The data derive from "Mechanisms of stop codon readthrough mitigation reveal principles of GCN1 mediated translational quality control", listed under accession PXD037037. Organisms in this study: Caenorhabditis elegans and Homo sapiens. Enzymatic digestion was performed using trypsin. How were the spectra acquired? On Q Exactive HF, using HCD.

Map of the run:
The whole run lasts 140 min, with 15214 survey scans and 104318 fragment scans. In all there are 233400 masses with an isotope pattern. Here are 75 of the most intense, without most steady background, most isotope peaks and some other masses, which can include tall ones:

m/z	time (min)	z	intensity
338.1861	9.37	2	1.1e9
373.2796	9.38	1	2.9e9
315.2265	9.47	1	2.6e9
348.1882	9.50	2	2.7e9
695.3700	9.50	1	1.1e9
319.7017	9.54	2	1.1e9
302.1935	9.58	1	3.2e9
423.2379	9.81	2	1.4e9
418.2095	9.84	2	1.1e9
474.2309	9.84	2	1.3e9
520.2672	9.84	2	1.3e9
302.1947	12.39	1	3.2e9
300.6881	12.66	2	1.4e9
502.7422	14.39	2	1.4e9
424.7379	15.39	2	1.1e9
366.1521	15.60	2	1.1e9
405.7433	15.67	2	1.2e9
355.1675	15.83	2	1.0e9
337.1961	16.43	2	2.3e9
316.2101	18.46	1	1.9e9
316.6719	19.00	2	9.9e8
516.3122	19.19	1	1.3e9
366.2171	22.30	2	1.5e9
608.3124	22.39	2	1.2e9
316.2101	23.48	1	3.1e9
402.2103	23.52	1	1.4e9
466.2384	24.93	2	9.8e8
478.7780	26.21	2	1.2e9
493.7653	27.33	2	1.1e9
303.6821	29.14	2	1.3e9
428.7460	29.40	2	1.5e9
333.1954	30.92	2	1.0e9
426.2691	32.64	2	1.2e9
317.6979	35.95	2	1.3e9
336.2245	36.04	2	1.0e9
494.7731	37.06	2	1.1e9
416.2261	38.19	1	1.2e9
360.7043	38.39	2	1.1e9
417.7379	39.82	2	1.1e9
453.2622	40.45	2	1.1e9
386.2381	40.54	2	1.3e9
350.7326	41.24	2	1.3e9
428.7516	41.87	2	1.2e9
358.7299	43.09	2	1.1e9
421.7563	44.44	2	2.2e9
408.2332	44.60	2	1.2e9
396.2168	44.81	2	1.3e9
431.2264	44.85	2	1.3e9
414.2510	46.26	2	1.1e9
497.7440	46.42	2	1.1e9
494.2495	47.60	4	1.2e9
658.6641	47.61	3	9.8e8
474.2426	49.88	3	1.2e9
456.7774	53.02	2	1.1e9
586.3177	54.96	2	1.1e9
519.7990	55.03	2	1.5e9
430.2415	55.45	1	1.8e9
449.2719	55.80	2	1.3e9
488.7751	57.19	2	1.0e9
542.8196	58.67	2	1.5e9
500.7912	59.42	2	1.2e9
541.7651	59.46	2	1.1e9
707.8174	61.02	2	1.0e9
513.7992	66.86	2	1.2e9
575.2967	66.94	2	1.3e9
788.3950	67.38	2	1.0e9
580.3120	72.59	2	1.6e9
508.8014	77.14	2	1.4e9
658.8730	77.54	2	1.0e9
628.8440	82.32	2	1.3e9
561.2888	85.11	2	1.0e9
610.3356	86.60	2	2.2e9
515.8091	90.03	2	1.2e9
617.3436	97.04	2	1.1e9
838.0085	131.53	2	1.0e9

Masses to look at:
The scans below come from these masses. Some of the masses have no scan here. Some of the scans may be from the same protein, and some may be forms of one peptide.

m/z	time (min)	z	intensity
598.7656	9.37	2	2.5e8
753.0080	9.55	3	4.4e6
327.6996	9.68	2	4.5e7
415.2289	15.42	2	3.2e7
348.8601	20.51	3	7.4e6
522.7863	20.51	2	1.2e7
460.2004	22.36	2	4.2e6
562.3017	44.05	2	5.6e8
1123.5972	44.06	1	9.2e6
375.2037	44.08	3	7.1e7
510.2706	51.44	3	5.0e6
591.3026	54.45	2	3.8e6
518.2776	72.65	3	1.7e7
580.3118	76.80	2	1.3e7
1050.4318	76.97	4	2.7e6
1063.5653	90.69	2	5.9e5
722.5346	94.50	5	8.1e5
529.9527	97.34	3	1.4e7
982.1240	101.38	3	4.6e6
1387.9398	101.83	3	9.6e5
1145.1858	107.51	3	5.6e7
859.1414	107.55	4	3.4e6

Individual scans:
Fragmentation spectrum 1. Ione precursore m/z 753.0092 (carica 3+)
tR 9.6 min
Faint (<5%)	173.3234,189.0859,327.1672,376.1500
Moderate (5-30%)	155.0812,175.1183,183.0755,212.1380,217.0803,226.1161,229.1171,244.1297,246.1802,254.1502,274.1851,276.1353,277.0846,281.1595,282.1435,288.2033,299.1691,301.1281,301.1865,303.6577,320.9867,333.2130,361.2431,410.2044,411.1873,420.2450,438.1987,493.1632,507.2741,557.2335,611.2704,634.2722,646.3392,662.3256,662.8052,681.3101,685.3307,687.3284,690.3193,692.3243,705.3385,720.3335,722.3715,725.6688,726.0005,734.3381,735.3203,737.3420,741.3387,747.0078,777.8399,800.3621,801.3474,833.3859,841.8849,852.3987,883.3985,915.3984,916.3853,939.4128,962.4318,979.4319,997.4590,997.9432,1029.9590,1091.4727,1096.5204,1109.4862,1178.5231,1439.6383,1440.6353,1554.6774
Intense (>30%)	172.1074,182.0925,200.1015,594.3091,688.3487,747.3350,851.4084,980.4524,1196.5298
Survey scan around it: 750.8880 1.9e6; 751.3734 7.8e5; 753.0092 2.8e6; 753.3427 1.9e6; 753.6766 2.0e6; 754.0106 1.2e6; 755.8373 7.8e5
Best match: QAVEM(ox)KN(deam)DKSEEEQSSSSVK
How sure: secure, 98%
Assignments: a2 172.1074; b2-H2O 182.0925; b2-NH3 183.0755; internal-SE-CO 189.0859; b2 200.1015; internal-SE 217.0803; internal-VE 229.1171; internal-KN(deam) 244.1297; y2 246.1802; internal-M(ox)K 276.1353; internal-EM(ox) 277.0846; b3-H2O 281.1595; b3-NH3 282.1435; b3 299.1691; y3 333.2130; internal-VEM(ox) 376.1500; b4-H2O 410.2044; b4-NH3 411.1873; y4 420.2450; y5 507.2741; b5-H2O 557.2335; y6 594.3091; y12(2+) 662.8052; b6-H2O 685.3307; y7-NH3 705.3385; y13(2+) 720.3335; y7 722.3715; p-H2O(3+) 747.0078; p-NH3(3+) 747.3350; y14(2+) 777.8399; b7-H2O 800.3621; b7-NH3 801.3474; y8-H2O 833.3859; y15(2+) 841.8849; y8 851.4084; y16(2+) 915.3984; b8-NH3 916.3853; y9-H2O 962.4318; y9 980.4524; y10-H2O 1091.4727; y10 1109.4862; y11-H2O 1178.5231; y11 1196.5298; y13 1439.6383; y13 M+1 1440.6353; y14 1554.6774

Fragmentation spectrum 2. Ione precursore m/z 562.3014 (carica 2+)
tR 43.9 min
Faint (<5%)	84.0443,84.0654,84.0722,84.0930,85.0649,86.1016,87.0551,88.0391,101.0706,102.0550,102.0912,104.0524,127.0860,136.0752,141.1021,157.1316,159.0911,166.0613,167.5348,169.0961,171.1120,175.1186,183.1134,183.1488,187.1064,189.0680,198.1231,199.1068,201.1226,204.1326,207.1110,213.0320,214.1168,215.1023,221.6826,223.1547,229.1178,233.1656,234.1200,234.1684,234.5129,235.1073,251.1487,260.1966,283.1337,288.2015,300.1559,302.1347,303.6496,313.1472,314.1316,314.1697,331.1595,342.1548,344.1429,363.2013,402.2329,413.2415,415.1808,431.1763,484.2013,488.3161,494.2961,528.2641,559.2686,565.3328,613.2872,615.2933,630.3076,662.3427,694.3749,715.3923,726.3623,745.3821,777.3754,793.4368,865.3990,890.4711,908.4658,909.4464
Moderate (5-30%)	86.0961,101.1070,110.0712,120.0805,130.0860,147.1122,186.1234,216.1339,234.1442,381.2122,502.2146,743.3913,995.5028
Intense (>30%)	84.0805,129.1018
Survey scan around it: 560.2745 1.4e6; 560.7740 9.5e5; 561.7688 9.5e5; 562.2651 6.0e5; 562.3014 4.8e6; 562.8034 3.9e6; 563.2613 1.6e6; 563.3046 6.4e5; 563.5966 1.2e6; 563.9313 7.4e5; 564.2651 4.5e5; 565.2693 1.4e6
Best match: KSDVEAIFSK
How sure: secure, 99%
Assignments: imm. E-H2O 84.0443; imm. K-NH3 84.0805; imm. L/I 86.0961; imm. D 88.0391; a1 101.1070; imm. E 102.0550; imm. F 120.0805; y1-H2O 129.1018; y1-NH3 130.0860; y1 147.1122; b2-H2O 198.1231; b2-NH3 199.1068; b2 216.1339; y2 234.1442; internal-VEA 300.1559; internal-SDV 302.1347; b3-H2O 313.1472; b3-NH3 314.1316; internal-EAI 314.1697; b3 331.1595; internal-DVE 344.1429; y3-H2O 363.2013; y3 381.2122; internal-VEAI 413.2415; internal-DVEA 415.1808; internal-SDVE 431.1763; y4 494.2961; b5 559.2686; y5 565.3328; b6-NH3 613.2872; b6 630.3076; y6 694.3749; a7 715.3923; b7-NH3 726.3623; b7 743.3913; y7 793.4368; y8 908.4658; y9 995.5028

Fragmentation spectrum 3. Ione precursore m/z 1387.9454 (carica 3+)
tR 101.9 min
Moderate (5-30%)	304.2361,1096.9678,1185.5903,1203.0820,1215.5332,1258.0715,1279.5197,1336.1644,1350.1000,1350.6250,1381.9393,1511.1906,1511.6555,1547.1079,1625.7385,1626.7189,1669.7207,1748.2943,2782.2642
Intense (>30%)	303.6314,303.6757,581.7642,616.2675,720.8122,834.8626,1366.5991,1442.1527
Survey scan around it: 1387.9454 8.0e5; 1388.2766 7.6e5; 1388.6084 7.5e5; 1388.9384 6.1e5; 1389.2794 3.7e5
Best match: SAAEM(ox)YGSVTEHPSPSPLLSSSFDLDYDFQRDYYDR
How sure: uncertain, 60%
Assignments: y8(2+) 581.7642; y4 616.2675; y10(2+) 720.8122; y12(2+) 834.8626; y20(2+) 1258.0715; b12 1279.5197; y22(2+) 1350.1000; p-H2O(3+) 1381.9393; y24(2+) 1442.1527; y27(2+) 1625.7385

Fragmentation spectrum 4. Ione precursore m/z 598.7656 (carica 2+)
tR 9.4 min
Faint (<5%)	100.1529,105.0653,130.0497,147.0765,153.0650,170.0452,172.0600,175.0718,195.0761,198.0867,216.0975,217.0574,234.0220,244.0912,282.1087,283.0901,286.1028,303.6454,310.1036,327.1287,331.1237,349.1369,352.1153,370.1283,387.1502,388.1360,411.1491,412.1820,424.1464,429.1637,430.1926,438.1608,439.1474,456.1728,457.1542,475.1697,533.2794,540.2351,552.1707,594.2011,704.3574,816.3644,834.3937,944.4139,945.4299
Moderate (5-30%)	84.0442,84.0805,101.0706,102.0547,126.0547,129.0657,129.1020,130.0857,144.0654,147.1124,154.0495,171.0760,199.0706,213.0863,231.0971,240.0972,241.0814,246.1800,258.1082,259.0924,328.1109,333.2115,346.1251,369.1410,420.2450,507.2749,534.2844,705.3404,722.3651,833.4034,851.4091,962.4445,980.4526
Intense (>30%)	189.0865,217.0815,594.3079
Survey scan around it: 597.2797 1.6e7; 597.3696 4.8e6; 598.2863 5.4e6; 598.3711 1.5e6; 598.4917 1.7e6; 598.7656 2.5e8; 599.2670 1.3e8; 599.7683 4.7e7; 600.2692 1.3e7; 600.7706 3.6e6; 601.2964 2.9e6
Compared with scan 1, the neutral mass is about 1060.49 Da lighter. Recurring here: that scan's y2, y3, y4, y5, y6, y7, y8 and y9.
Best match: SEEEQSSSSVK
How sure: secure, 99%
Assignments: imm. E-H2O 84.0442; imm. K-NH3 84.0805; imm. Q 101.0706; imm. E 102.0547; y1-H2O 129.1020; y1-NH3 130.0857; internal-SS-CO 147.0765; y1 147.1124; internal-SS 175.0718; a2 189.0865; internal-QS-H2O 198.0867; b2-H2O 199.0706; internal-QS 216.0975; b2 217.0815; internal-EE-CO 231.0971; internal-EQ-H2O 240.0972; internal-EE-H2O 241.0814; y2 246.1800; internal-EQ 258.1082; internal-EE 259.0924; b3-H2O 328.1109; y3 333.2115; b3 346.1251; internal-SSSS 349.1369; internal-EEQ-H2O 369.1410; internal-EEQ 387.1502; internal-EEE 388.1360; y4 420.2450; b4-H2O 457.1542; b4 475.1697; y5 507.2749; y6 594.3079; y7-H2O 704.3574; y7-NH3 705.3404; y7 722.3651; y8-H2O 833.4034; y8 851.4091; y9-H2O 962.4445; y9 980.4526

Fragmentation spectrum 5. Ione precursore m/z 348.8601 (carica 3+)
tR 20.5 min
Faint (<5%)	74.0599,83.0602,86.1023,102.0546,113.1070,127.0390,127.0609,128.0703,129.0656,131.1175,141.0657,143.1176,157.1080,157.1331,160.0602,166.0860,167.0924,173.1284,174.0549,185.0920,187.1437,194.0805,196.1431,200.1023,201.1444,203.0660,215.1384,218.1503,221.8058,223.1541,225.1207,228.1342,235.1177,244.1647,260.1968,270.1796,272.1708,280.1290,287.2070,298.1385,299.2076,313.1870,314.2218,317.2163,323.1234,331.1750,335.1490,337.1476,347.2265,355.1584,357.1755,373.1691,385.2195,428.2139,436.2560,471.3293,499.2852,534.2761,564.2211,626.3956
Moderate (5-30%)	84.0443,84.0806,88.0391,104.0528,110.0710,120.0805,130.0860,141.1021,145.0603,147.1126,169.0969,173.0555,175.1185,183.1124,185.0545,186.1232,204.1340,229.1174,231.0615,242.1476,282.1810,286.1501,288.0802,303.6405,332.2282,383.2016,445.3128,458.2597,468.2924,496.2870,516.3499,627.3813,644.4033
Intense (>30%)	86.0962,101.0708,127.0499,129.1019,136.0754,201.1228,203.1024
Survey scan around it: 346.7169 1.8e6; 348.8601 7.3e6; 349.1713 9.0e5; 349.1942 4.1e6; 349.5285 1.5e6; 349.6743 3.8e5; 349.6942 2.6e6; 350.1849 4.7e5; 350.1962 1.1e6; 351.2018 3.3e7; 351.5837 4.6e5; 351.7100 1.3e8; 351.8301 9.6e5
Best match: GDDLQAIK(cam)K
How sure: probable, 90%
Assignments: y1(2+) 74.0599; imm. Q-NH3 84.0443; imm. K-NH3 84.0806; imm. L/I 86.0962; imm. D 88.0391; imm. Q 101.0708; y1-H2O 129.1019; y1-NH3 130.0860; a2 145.0603; y1 147.1126; b2 173.0555; b3 288.0802; internal-LQA 313.1870; y2 332.2282; internal-DLQ 357.1755; internal-DLQA 428.2139; y3 445.3128; y4 516.3499; y5-NH3 627.3813; y5 644.4033

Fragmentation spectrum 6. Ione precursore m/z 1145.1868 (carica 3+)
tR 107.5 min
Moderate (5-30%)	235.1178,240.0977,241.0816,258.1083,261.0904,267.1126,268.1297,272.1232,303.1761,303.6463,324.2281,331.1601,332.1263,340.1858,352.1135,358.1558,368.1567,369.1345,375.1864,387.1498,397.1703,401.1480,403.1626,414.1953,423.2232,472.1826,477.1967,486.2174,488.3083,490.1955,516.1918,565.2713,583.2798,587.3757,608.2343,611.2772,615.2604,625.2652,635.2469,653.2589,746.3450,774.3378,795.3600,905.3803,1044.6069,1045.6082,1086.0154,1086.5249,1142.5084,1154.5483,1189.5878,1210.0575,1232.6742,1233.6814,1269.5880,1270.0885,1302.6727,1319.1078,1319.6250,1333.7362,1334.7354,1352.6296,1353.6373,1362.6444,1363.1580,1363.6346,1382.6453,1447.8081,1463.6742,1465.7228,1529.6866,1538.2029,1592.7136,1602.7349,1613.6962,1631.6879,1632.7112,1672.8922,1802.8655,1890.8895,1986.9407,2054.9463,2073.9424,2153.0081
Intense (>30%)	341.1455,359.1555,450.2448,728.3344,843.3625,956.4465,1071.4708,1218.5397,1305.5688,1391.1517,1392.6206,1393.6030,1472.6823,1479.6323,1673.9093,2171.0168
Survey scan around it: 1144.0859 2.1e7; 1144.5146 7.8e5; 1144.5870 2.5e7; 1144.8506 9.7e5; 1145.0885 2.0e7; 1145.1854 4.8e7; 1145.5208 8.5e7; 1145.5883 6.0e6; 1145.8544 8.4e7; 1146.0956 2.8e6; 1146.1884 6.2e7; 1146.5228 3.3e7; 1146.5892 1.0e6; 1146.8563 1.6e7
Best match: SAAEMYGSVTEHPSPSPLLSSSFDLDYDFQR
How sure: secure, 99%
Assignments: internal-HP 235.1178; internal-EM 261.0904; internal-AAE 272.1232; y2 303.1761; internal-PLL 324.2281; a4 331.1601; internal-AEM 332.1263; b4-H2O 341.1455; b4 359.1555; internal-TEH 368.1567; internal-LSSS 375.1864; internal-AAEM 403.1626; y3 450.2448; b5-H2O 472.1826; b5 490.1955; y4 565.2713; a6 625.2652; b6-H2O 635.2469; b6 653.2589; y5 728.3344; y6 843.3625; y7 956.4465; y8 1071.4708; y19(2+) 1086.0154; y19(2+) M+1 1086.5249; y20(2+) 1154.5483; y21-H2O(2+) 1210.0575; y9 1218.5397; y22(2+) 1269.5880; y22(2+) M+1 1270.0885; y10 1305.5688; y24(2+) 1362.6444; y24(2+) M+1 1363.1580; y25-NH3(2+) 1382.6453; y25(2+) 1391.1517; y26-H2O(2+) 1463.6742; y26(2+) 1472.6823; y12 1479.6323; y27-NH3(2+) 1529.6866; y27(2+) 1538.2029; y13 1592.7136; y28(2+) 1602.7349; b16-H2O 1613.6962; b16 1631.6879; y15 1802.8655; y17 1986.9407; y19-H2O 2153.0081; y19 2171.0168
Probable second peptide in the scan: VEEQEPELTSTPNFVVEVIK [z=2] - b4 486.2174; y4 488.3083; y5 587.3757; b5 615.2604; y9 1044.6069; y12 1333.7362

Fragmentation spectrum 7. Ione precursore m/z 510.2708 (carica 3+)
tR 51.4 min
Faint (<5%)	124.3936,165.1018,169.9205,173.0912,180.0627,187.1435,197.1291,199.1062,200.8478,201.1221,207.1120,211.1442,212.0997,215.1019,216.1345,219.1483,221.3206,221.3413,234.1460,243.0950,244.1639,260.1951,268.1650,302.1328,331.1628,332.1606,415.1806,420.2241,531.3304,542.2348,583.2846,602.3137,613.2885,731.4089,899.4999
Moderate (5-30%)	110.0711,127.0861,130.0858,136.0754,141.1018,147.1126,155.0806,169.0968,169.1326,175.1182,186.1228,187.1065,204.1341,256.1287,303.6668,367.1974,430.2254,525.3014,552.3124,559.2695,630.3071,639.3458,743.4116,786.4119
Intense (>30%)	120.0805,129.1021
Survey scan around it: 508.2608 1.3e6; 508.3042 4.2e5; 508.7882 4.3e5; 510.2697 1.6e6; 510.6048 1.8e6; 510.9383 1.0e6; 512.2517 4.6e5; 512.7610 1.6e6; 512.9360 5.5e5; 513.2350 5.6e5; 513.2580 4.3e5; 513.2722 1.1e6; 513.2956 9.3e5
Against scan 2, the neutral mass is about 405.20 Da heavier. Shared peaks include that scan's b2, b3, b5, b6 and y1. Shifted by that mass: that scan's y2 to 639.3458 (y5 here), y3 to 786.4119 (y6 here), y4 to 899.4999 (y7 here).
Best match: KSDVEAIFSK(cam)YGK
How sure: probable, 90%
Assignments: imm. F 120.0805; y1-H2O 129.1021; y1-NH3 130.0858; imm. Y 136.0754; y1 147.1126; y2-H2O 186.1228; y2-NH3 187.1065; b2-NH3 199.1062; y2 204.1341; internal-DV 215.1019; b2 216.1345; internal-SDV 302.1328; b3 331.1628; y3 367.1974; internal-DVEA 415.1806; internal-FSK(cam) 420.2241; b4 430.2254; y4 552.3124; b5 559.2695; internal-FSK(cam)Y 583.2846; a6 602.3137; b6-NH3 613.2885; b6 630.3071; y5 639.3458; y6 786.4119; y7 899.4999

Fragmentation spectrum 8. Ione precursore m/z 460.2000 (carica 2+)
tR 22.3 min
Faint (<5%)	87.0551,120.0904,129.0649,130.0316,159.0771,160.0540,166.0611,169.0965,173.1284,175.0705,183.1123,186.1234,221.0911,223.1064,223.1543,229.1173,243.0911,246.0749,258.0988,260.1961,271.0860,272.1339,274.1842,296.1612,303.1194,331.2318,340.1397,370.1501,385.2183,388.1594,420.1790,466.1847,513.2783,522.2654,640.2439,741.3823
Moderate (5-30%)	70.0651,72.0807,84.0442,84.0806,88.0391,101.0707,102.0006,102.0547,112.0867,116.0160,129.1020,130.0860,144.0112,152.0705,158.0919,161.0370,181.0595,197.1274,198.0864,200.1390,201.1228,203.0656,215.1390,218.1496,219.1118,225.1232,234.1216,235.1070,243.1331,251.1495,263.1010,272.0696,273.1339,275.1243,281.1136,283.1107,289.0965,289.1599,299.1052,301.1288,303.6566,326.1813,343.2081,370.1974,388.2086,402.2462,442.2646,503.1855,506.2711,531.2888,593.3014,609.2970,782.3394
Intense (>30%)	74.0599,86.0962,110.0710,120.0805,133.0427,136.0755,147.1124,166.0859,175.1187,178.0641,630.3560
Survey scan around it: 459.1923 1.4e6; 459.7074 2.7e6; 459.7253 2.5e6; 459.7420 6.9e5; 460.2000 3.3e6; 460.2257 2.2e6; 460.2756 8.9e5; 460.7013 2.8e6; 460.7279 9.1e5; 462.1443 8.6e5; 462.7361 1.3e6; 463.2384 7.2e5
Best match: no confident match

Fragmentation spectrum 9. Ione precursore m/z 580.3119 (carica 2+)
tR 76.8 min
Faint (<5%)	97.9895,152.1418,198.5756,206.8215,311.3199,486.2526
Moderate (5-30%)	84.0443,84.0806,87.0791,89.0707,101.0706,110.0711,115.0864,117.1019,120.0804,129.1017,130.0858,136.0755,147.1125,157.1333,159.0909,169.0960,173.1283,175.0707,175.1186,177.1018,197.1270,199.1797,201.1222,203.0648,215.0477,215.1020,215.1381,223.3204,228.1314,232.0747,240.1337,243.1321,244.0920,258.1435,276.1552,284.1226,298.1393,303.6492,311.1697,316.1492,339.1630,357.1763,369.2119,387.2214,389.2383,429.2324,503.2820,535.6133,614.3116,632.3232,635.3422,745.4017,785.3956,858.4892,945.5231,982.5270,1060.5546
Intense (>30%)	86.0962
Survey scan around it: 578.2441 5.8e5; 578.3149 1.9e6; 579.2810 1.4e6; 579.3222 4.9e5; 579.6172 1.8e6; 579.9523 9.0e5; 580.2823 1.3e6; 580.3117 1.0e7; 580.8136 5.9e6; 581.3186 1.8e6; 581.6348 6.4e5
Best match: VDSLLENLEK
How sure: secure, 99%
Assignments: imm. E-H2O 84.0443; imm. K-NH3 84.0806; imm. L/I 86.0962; y1-H2O 129.1017; y1-NH3 130.0858; y1 147.1125; internal-SL-CO 173.1283; internal-DS-CO 175.0707; internal-SL 201.1222; internal-DS 203.0648; b2 215.1020; internal-LE-CO 215.1381; internal-NL 228.1314; internal-LE 243.1321; internal-EN 244.0920; y2-H2O 258.1435; y2 276.1552; b3-H2O 284.1226; internal-DSL-H2O 298.1393; internal-DSL 316.1492; internal-LEN-H2O 339.1630; internal-LEN 357.1763; y3 389.2383; internal-DSLL 429.2324; y4-NH3 486.2526; y4 503.2820; y5-H2O 614.3116; y5 632.3232; y6 745.4017; y7 858.4892; y8 945.5231; y9 1060.5546

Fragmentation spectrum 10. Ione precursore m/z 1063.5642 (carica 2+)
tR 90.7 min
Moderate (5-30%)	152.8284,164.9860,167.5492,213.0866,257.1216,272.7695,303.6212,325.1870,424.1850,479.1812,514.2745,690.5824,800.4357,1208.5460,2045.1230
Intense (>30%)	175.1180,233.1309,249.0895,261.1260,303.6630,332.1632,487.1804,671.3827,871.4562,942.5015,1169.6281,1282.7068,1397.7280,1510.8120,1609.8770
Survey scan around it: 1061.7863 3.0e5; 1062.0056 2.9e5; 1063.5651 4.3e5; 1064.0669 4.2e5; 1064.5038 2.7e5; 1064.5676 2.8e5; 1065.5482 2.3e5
Best match: M(ox)IAGQVLDINLAAEPK(cm)VNR
How sure: favoured, 70%
Assignments: y1 175.1180; a2 233.1309; internal-AGQ 257.1216; b2 261.1260; b4-CH4SO 325.1870; b3 332.1632; y5 671.3827; y6 800.4357; y7 871.4562; y8 942.5015; y10 1169.6281; y11 1282.7068; y12 1397.7280; y13 1510.8120; y14 1609.8770

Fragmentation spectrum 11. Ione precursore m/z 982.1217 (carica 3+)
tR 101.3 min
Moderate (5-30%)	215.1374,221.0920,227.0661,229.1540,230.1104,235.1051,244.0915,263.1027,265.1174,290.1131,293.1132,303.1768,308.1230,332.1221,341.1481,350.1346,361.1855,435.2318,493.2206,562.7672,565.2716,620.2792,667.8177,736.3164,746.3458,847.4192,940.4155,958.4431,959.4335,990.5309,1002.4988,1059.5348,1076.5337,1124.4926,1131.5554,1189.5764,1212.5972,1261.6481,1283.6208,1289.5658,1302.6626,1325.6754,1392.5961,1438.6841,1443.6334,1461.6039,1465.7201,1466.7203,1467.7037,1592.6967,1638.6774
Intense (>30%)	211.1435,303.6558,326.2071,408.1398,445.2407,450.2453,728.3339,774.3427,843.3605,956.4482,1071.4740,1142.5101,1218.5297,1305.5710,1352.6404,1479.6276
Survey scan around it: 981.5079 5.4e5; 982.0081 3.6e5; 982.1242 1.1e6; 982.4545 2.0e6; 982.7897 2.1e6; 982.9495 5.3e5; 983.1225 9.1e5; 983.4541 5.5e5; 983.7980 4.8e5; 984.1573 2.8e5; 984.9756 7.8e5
Against scan 6, this peptide measures about 489.20 Da lighter. Recurring here: scan 6's y5, y6, y7, y8, y9, y10, y12 and y13. Shifted by that mass: that scan's b16 to 1142.5101 (b11 here).
Best match: YGSVTEHPSPSPLLSSSFDLDYDFQR
How sure: secure, 99%
Assignments: internal-PL 211.1435; b2 221.0920; internal-SF 235.1051; internal-FD 263.1027; b3-H2O 290.1131; y2 303.1768; b3 308.1230; internal-SFD-H2O 332.1221; internal-SFD 350.1346; y3 450.2453; y4 565.2716; b12(2+) 620.2792; b13-H2O(2+) 667.8177; y5 728.3339; a7 746.3458; b7 774.3427; y6 843.3605; b9-H2O 940.4155; y7 956.4482; y8 1071.4740; b11-H2O 1124.4926; b11 1142.5101; y9 1218.5297; y10 1305.5710; b13 1352.6404; y11 1392.5961; y12-H2O 1461.6039; b14 1465.7201; b14 M+1 1466.7203; y12 1479.6276; y13 1592.6967

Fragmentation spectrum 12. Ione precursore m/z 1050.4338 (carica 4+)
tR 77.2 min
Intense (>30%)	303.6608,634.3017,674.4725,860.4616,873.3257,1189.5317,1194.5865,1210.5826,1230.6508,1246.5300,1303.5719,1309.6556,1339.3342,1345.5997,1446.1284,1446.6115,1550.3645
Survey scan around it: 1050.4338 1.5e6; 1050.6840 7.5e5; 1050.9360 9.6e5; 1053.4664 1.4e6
Best match: MESEGGADDSAEEGDLLDDDDNEDRGDDQLELIKDDEK selected as M+1
How sure: uncertain, 50%
Assignments: y5 634.3017; y7 860.4616; y10 1230.6508; y21(2+) 1246.5300

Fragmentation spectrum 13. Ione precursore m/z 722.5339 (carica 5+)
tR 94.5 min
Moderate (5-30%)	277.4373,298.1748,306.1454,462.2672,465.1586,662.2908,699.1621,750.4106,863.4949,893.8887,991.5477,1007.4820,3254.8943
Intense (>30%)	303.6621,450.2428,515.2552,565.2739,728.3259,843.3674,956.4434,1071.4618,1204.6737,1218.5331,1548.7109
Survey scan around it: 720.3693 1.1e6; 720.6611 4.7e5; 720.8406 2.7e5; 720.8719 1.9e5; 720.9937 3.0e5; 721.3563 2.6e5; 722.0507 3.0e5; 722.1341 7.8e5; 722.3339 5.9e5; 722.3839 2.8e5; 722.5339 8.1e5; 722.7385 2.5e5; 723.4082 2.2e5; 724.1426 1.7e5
Best match: RSAAEM(ox)YGSVTEHPSPSPLLSSSFDLDYDFQR selected as M+3
How sure: probable, 90%
Assignments: internal-SPL 298.1748; y3 450.2428; b5 515.2552; y4 565.2739; b6 662.2908; y5 728.3259; y6 843.3674; b17-NH3(2+) 893.8887; y7 956.4434; b19(2+) 1007.4820; y8 1071.4618; y9 1218.5331

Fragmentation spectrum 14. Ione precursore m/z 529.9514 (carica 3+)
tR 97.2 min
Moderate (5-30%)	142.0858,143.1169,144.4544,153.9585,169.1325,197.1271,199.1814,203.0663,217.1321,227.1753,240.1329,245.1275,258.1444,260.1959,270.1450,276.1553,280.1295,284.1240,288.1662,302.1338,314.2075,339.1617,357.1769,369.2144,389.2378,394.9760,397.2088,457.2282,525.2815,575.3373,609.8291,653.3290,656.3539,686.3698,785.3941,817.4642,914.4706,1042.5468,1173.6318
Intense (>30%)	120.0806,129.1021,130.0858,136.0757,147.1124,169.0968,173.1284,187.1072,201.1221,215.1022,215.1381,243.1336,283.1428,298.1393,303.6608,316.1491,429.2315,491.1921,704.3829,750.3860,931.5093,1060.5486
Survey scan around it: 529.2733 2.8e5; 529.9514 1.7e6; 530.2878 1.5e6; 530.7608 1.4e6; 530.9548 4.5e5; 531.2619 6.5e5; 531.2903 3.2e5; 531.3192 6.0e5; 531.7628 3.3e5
Against scan 9, the neutral mass is about 428.22 Da heavier. Shared peaks include scan 9's b2, y1, y2 and y3. Shifted by that mass: that scan's y4 to 931.5093 (y7 here), y5 to 1060.5486 (y8 here), y6 to 1173.6318 (y9 here).
Best match: VDSLLENLEK(cm)IEK
How sure: favoured, 75%
Assignments: y1-H2O 129.1021; y1-NH3 130.0858; y1 147.1124; a2 187.1072; b2 215.1022; y2-H2O 258.1444; y2 276.1553; b3-H2O 284.1240; internal-DSL-H2O 298.1393; b3 302.1338; internal-SLL 314.2075; internal-DSL 316.1491; internal-LEN 357.1769; y3 389.2378; b4-H2O 397.2088; internal-LEK(cm) 429.2315; y4 575.3373; y5-H2O 686.3698; y5 704.3829; y6 817.4642; y7 931.5093; y8-H2O 1042.5468; y8 1060.5486; y9 1173.6318

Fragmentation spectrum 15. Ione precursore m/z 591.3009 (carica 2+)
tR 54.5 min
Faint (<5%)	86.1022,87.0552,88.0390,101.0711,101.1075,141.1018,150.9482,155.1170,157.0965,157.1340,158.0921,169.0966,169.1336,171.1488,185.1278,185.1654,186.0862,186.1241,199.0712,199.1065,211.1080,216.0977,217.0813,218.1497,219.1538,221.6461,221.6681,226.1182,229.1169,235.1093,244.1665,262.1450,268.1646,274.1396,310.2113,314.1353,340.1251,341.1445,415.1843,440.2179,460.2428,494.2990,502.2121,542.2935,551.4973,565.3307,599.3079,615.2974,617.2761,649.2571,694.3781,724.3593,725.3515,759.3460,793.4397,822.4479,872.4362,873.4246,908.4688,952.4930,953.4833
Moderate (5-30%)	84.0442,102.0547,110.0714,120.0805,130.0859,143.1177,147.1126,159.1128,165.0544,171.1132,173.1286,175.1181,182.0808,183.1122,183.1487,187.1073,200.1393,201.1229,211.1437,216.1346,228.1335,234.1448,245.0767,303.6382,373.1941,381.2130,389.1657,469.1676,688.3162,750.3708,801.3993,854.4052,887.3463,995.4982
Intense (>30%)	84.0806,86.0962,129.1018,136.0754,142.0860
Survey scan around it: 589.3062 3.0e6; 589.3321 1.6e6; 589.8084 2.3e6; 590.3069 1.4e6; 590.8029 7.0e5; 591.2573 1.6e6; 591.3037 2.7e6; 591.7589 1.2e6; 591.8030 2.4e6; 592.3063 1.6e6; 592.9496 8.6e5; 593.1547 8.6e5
Relative to scan 2, this peptide measures about 58.00 Da heavier. Recurring here: that scan's y2, y3, y4, y5, y6, y7, y8 and y9. Shifted by that mass: that scan's b2 to 274.1396, b3 to 389.1657, b5 to 617.2761, b6 to 688.3162, b7 to 801.3993.
Best match: K(cm)SDVEAIFSK
How sure: favoured, 75%
Assignments: imm. E-H2O 84.0442; imm. K-NH3 84.0806; imm. L/I 86.0962; imm. D 88.0390; imm. K 101.1075; imm. E 102.0547; imm. F 120.0805; y1-H2O 129.1018; y1-NH3 130.0859; y1 147.1126; a1 159.1128; y2-H2O 216.1346; y2 234.1448; b2 274.1396; y3 381.2130; b3 389.1657; internal-DVEA 415.1843; y4 494.2990; y5 565.3307; b5 617.2761; b6 688.3162; y6 694.3781; y7 793.4397; b7 801.3993; y8 908.4688; y9 995.4982

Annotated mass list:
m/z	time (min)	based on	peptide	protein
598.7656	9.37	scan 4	SEEEQSSSSVK	HNRNPC
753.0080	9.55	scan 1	QAVEM(ox)KN(deam)DKSEEEQSSSSVK	HNRNPC
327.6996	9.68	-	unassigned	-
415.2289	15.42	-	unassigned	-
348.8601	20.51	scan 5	GDDLQAIK(cam)K	HNRNPC
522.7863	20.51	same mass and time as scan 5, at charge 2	GDDLQAIK(cam)K	HNRNPC
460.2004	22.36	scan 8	unassigned	-
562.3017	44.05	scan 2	KSDVEAIFSK	HNRNPC (or a close relative)
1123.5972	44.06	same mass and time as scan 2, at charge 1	KSDVEAIFSK	HNRNPC (or a close relative)
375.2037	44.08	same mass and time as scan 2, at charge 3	KSDVEAIFSK	HNRNPC (or a close relative)
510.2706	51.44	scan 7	KSDVEAIFSK(cam)YGK	HNRNPC (or a close relative)
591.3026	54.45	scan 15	K(cm)SDVEAIFSK (uncertain)	HNRNPC (or a close relative), if the peptide is right
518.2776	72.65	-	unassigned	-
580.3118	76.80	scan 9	VDSLLENLEK	HNRNPC (or a close relative)
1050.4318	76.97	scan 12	MESEGGADDSAEEGDLLDDDDNEDRGDDQLELIKDDEK selected as M+1 (uncertain)	HNRNPC, if the peptide is right
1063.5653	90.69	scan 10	M(ox)IAGQVLDINLAAEPK(cm)VNR (uncertain)	HNRNPC, if the peptide is right
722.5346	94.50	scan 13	RSAAEM(ox)YGSVTEHPSPSPLLSSSFDLDYDFQR selected as M+3	HNRNPC
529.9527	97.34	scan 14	VDSLLENLEK(cm)IEK (uncertain)	HNRNPC (or a close relative), if the peptide is right
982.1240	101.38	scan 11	YGSVTEHPSPSPLLSSSFDLDYDFQR	HNRNPC
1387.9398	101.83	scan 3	SAAEM(ox)YGSVTEHPSPSPLLSSSFDLDYDFQRDYYDR (uncertain)	HNRNPC, if the peptide is right
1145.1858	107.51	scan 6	SAAEMYGSVTEHPSPSPLLSSSFDLDYDFQR	HNRNPC
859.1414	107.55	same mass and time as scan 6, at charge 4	SAAEMYGSVTEHPSPSPLLSSSFDLDYDFQR	HNRNPC

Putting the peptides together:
- Scans 1, 2, 4, 5, 6, 7, 9, 11 and 13: 9 peptides of Heterogeneous nuclear ribonucleoproteins C1/C2 (HNRNPC, P07910, Homo sapiens). These scans cover residues 30-42, 99-130, 190-198, 207-216 and 224-243 of its 306 residues. 3 of the peptides could also come from a close relative. Scans 3, 10, 12, 14 and 15 may belong here too.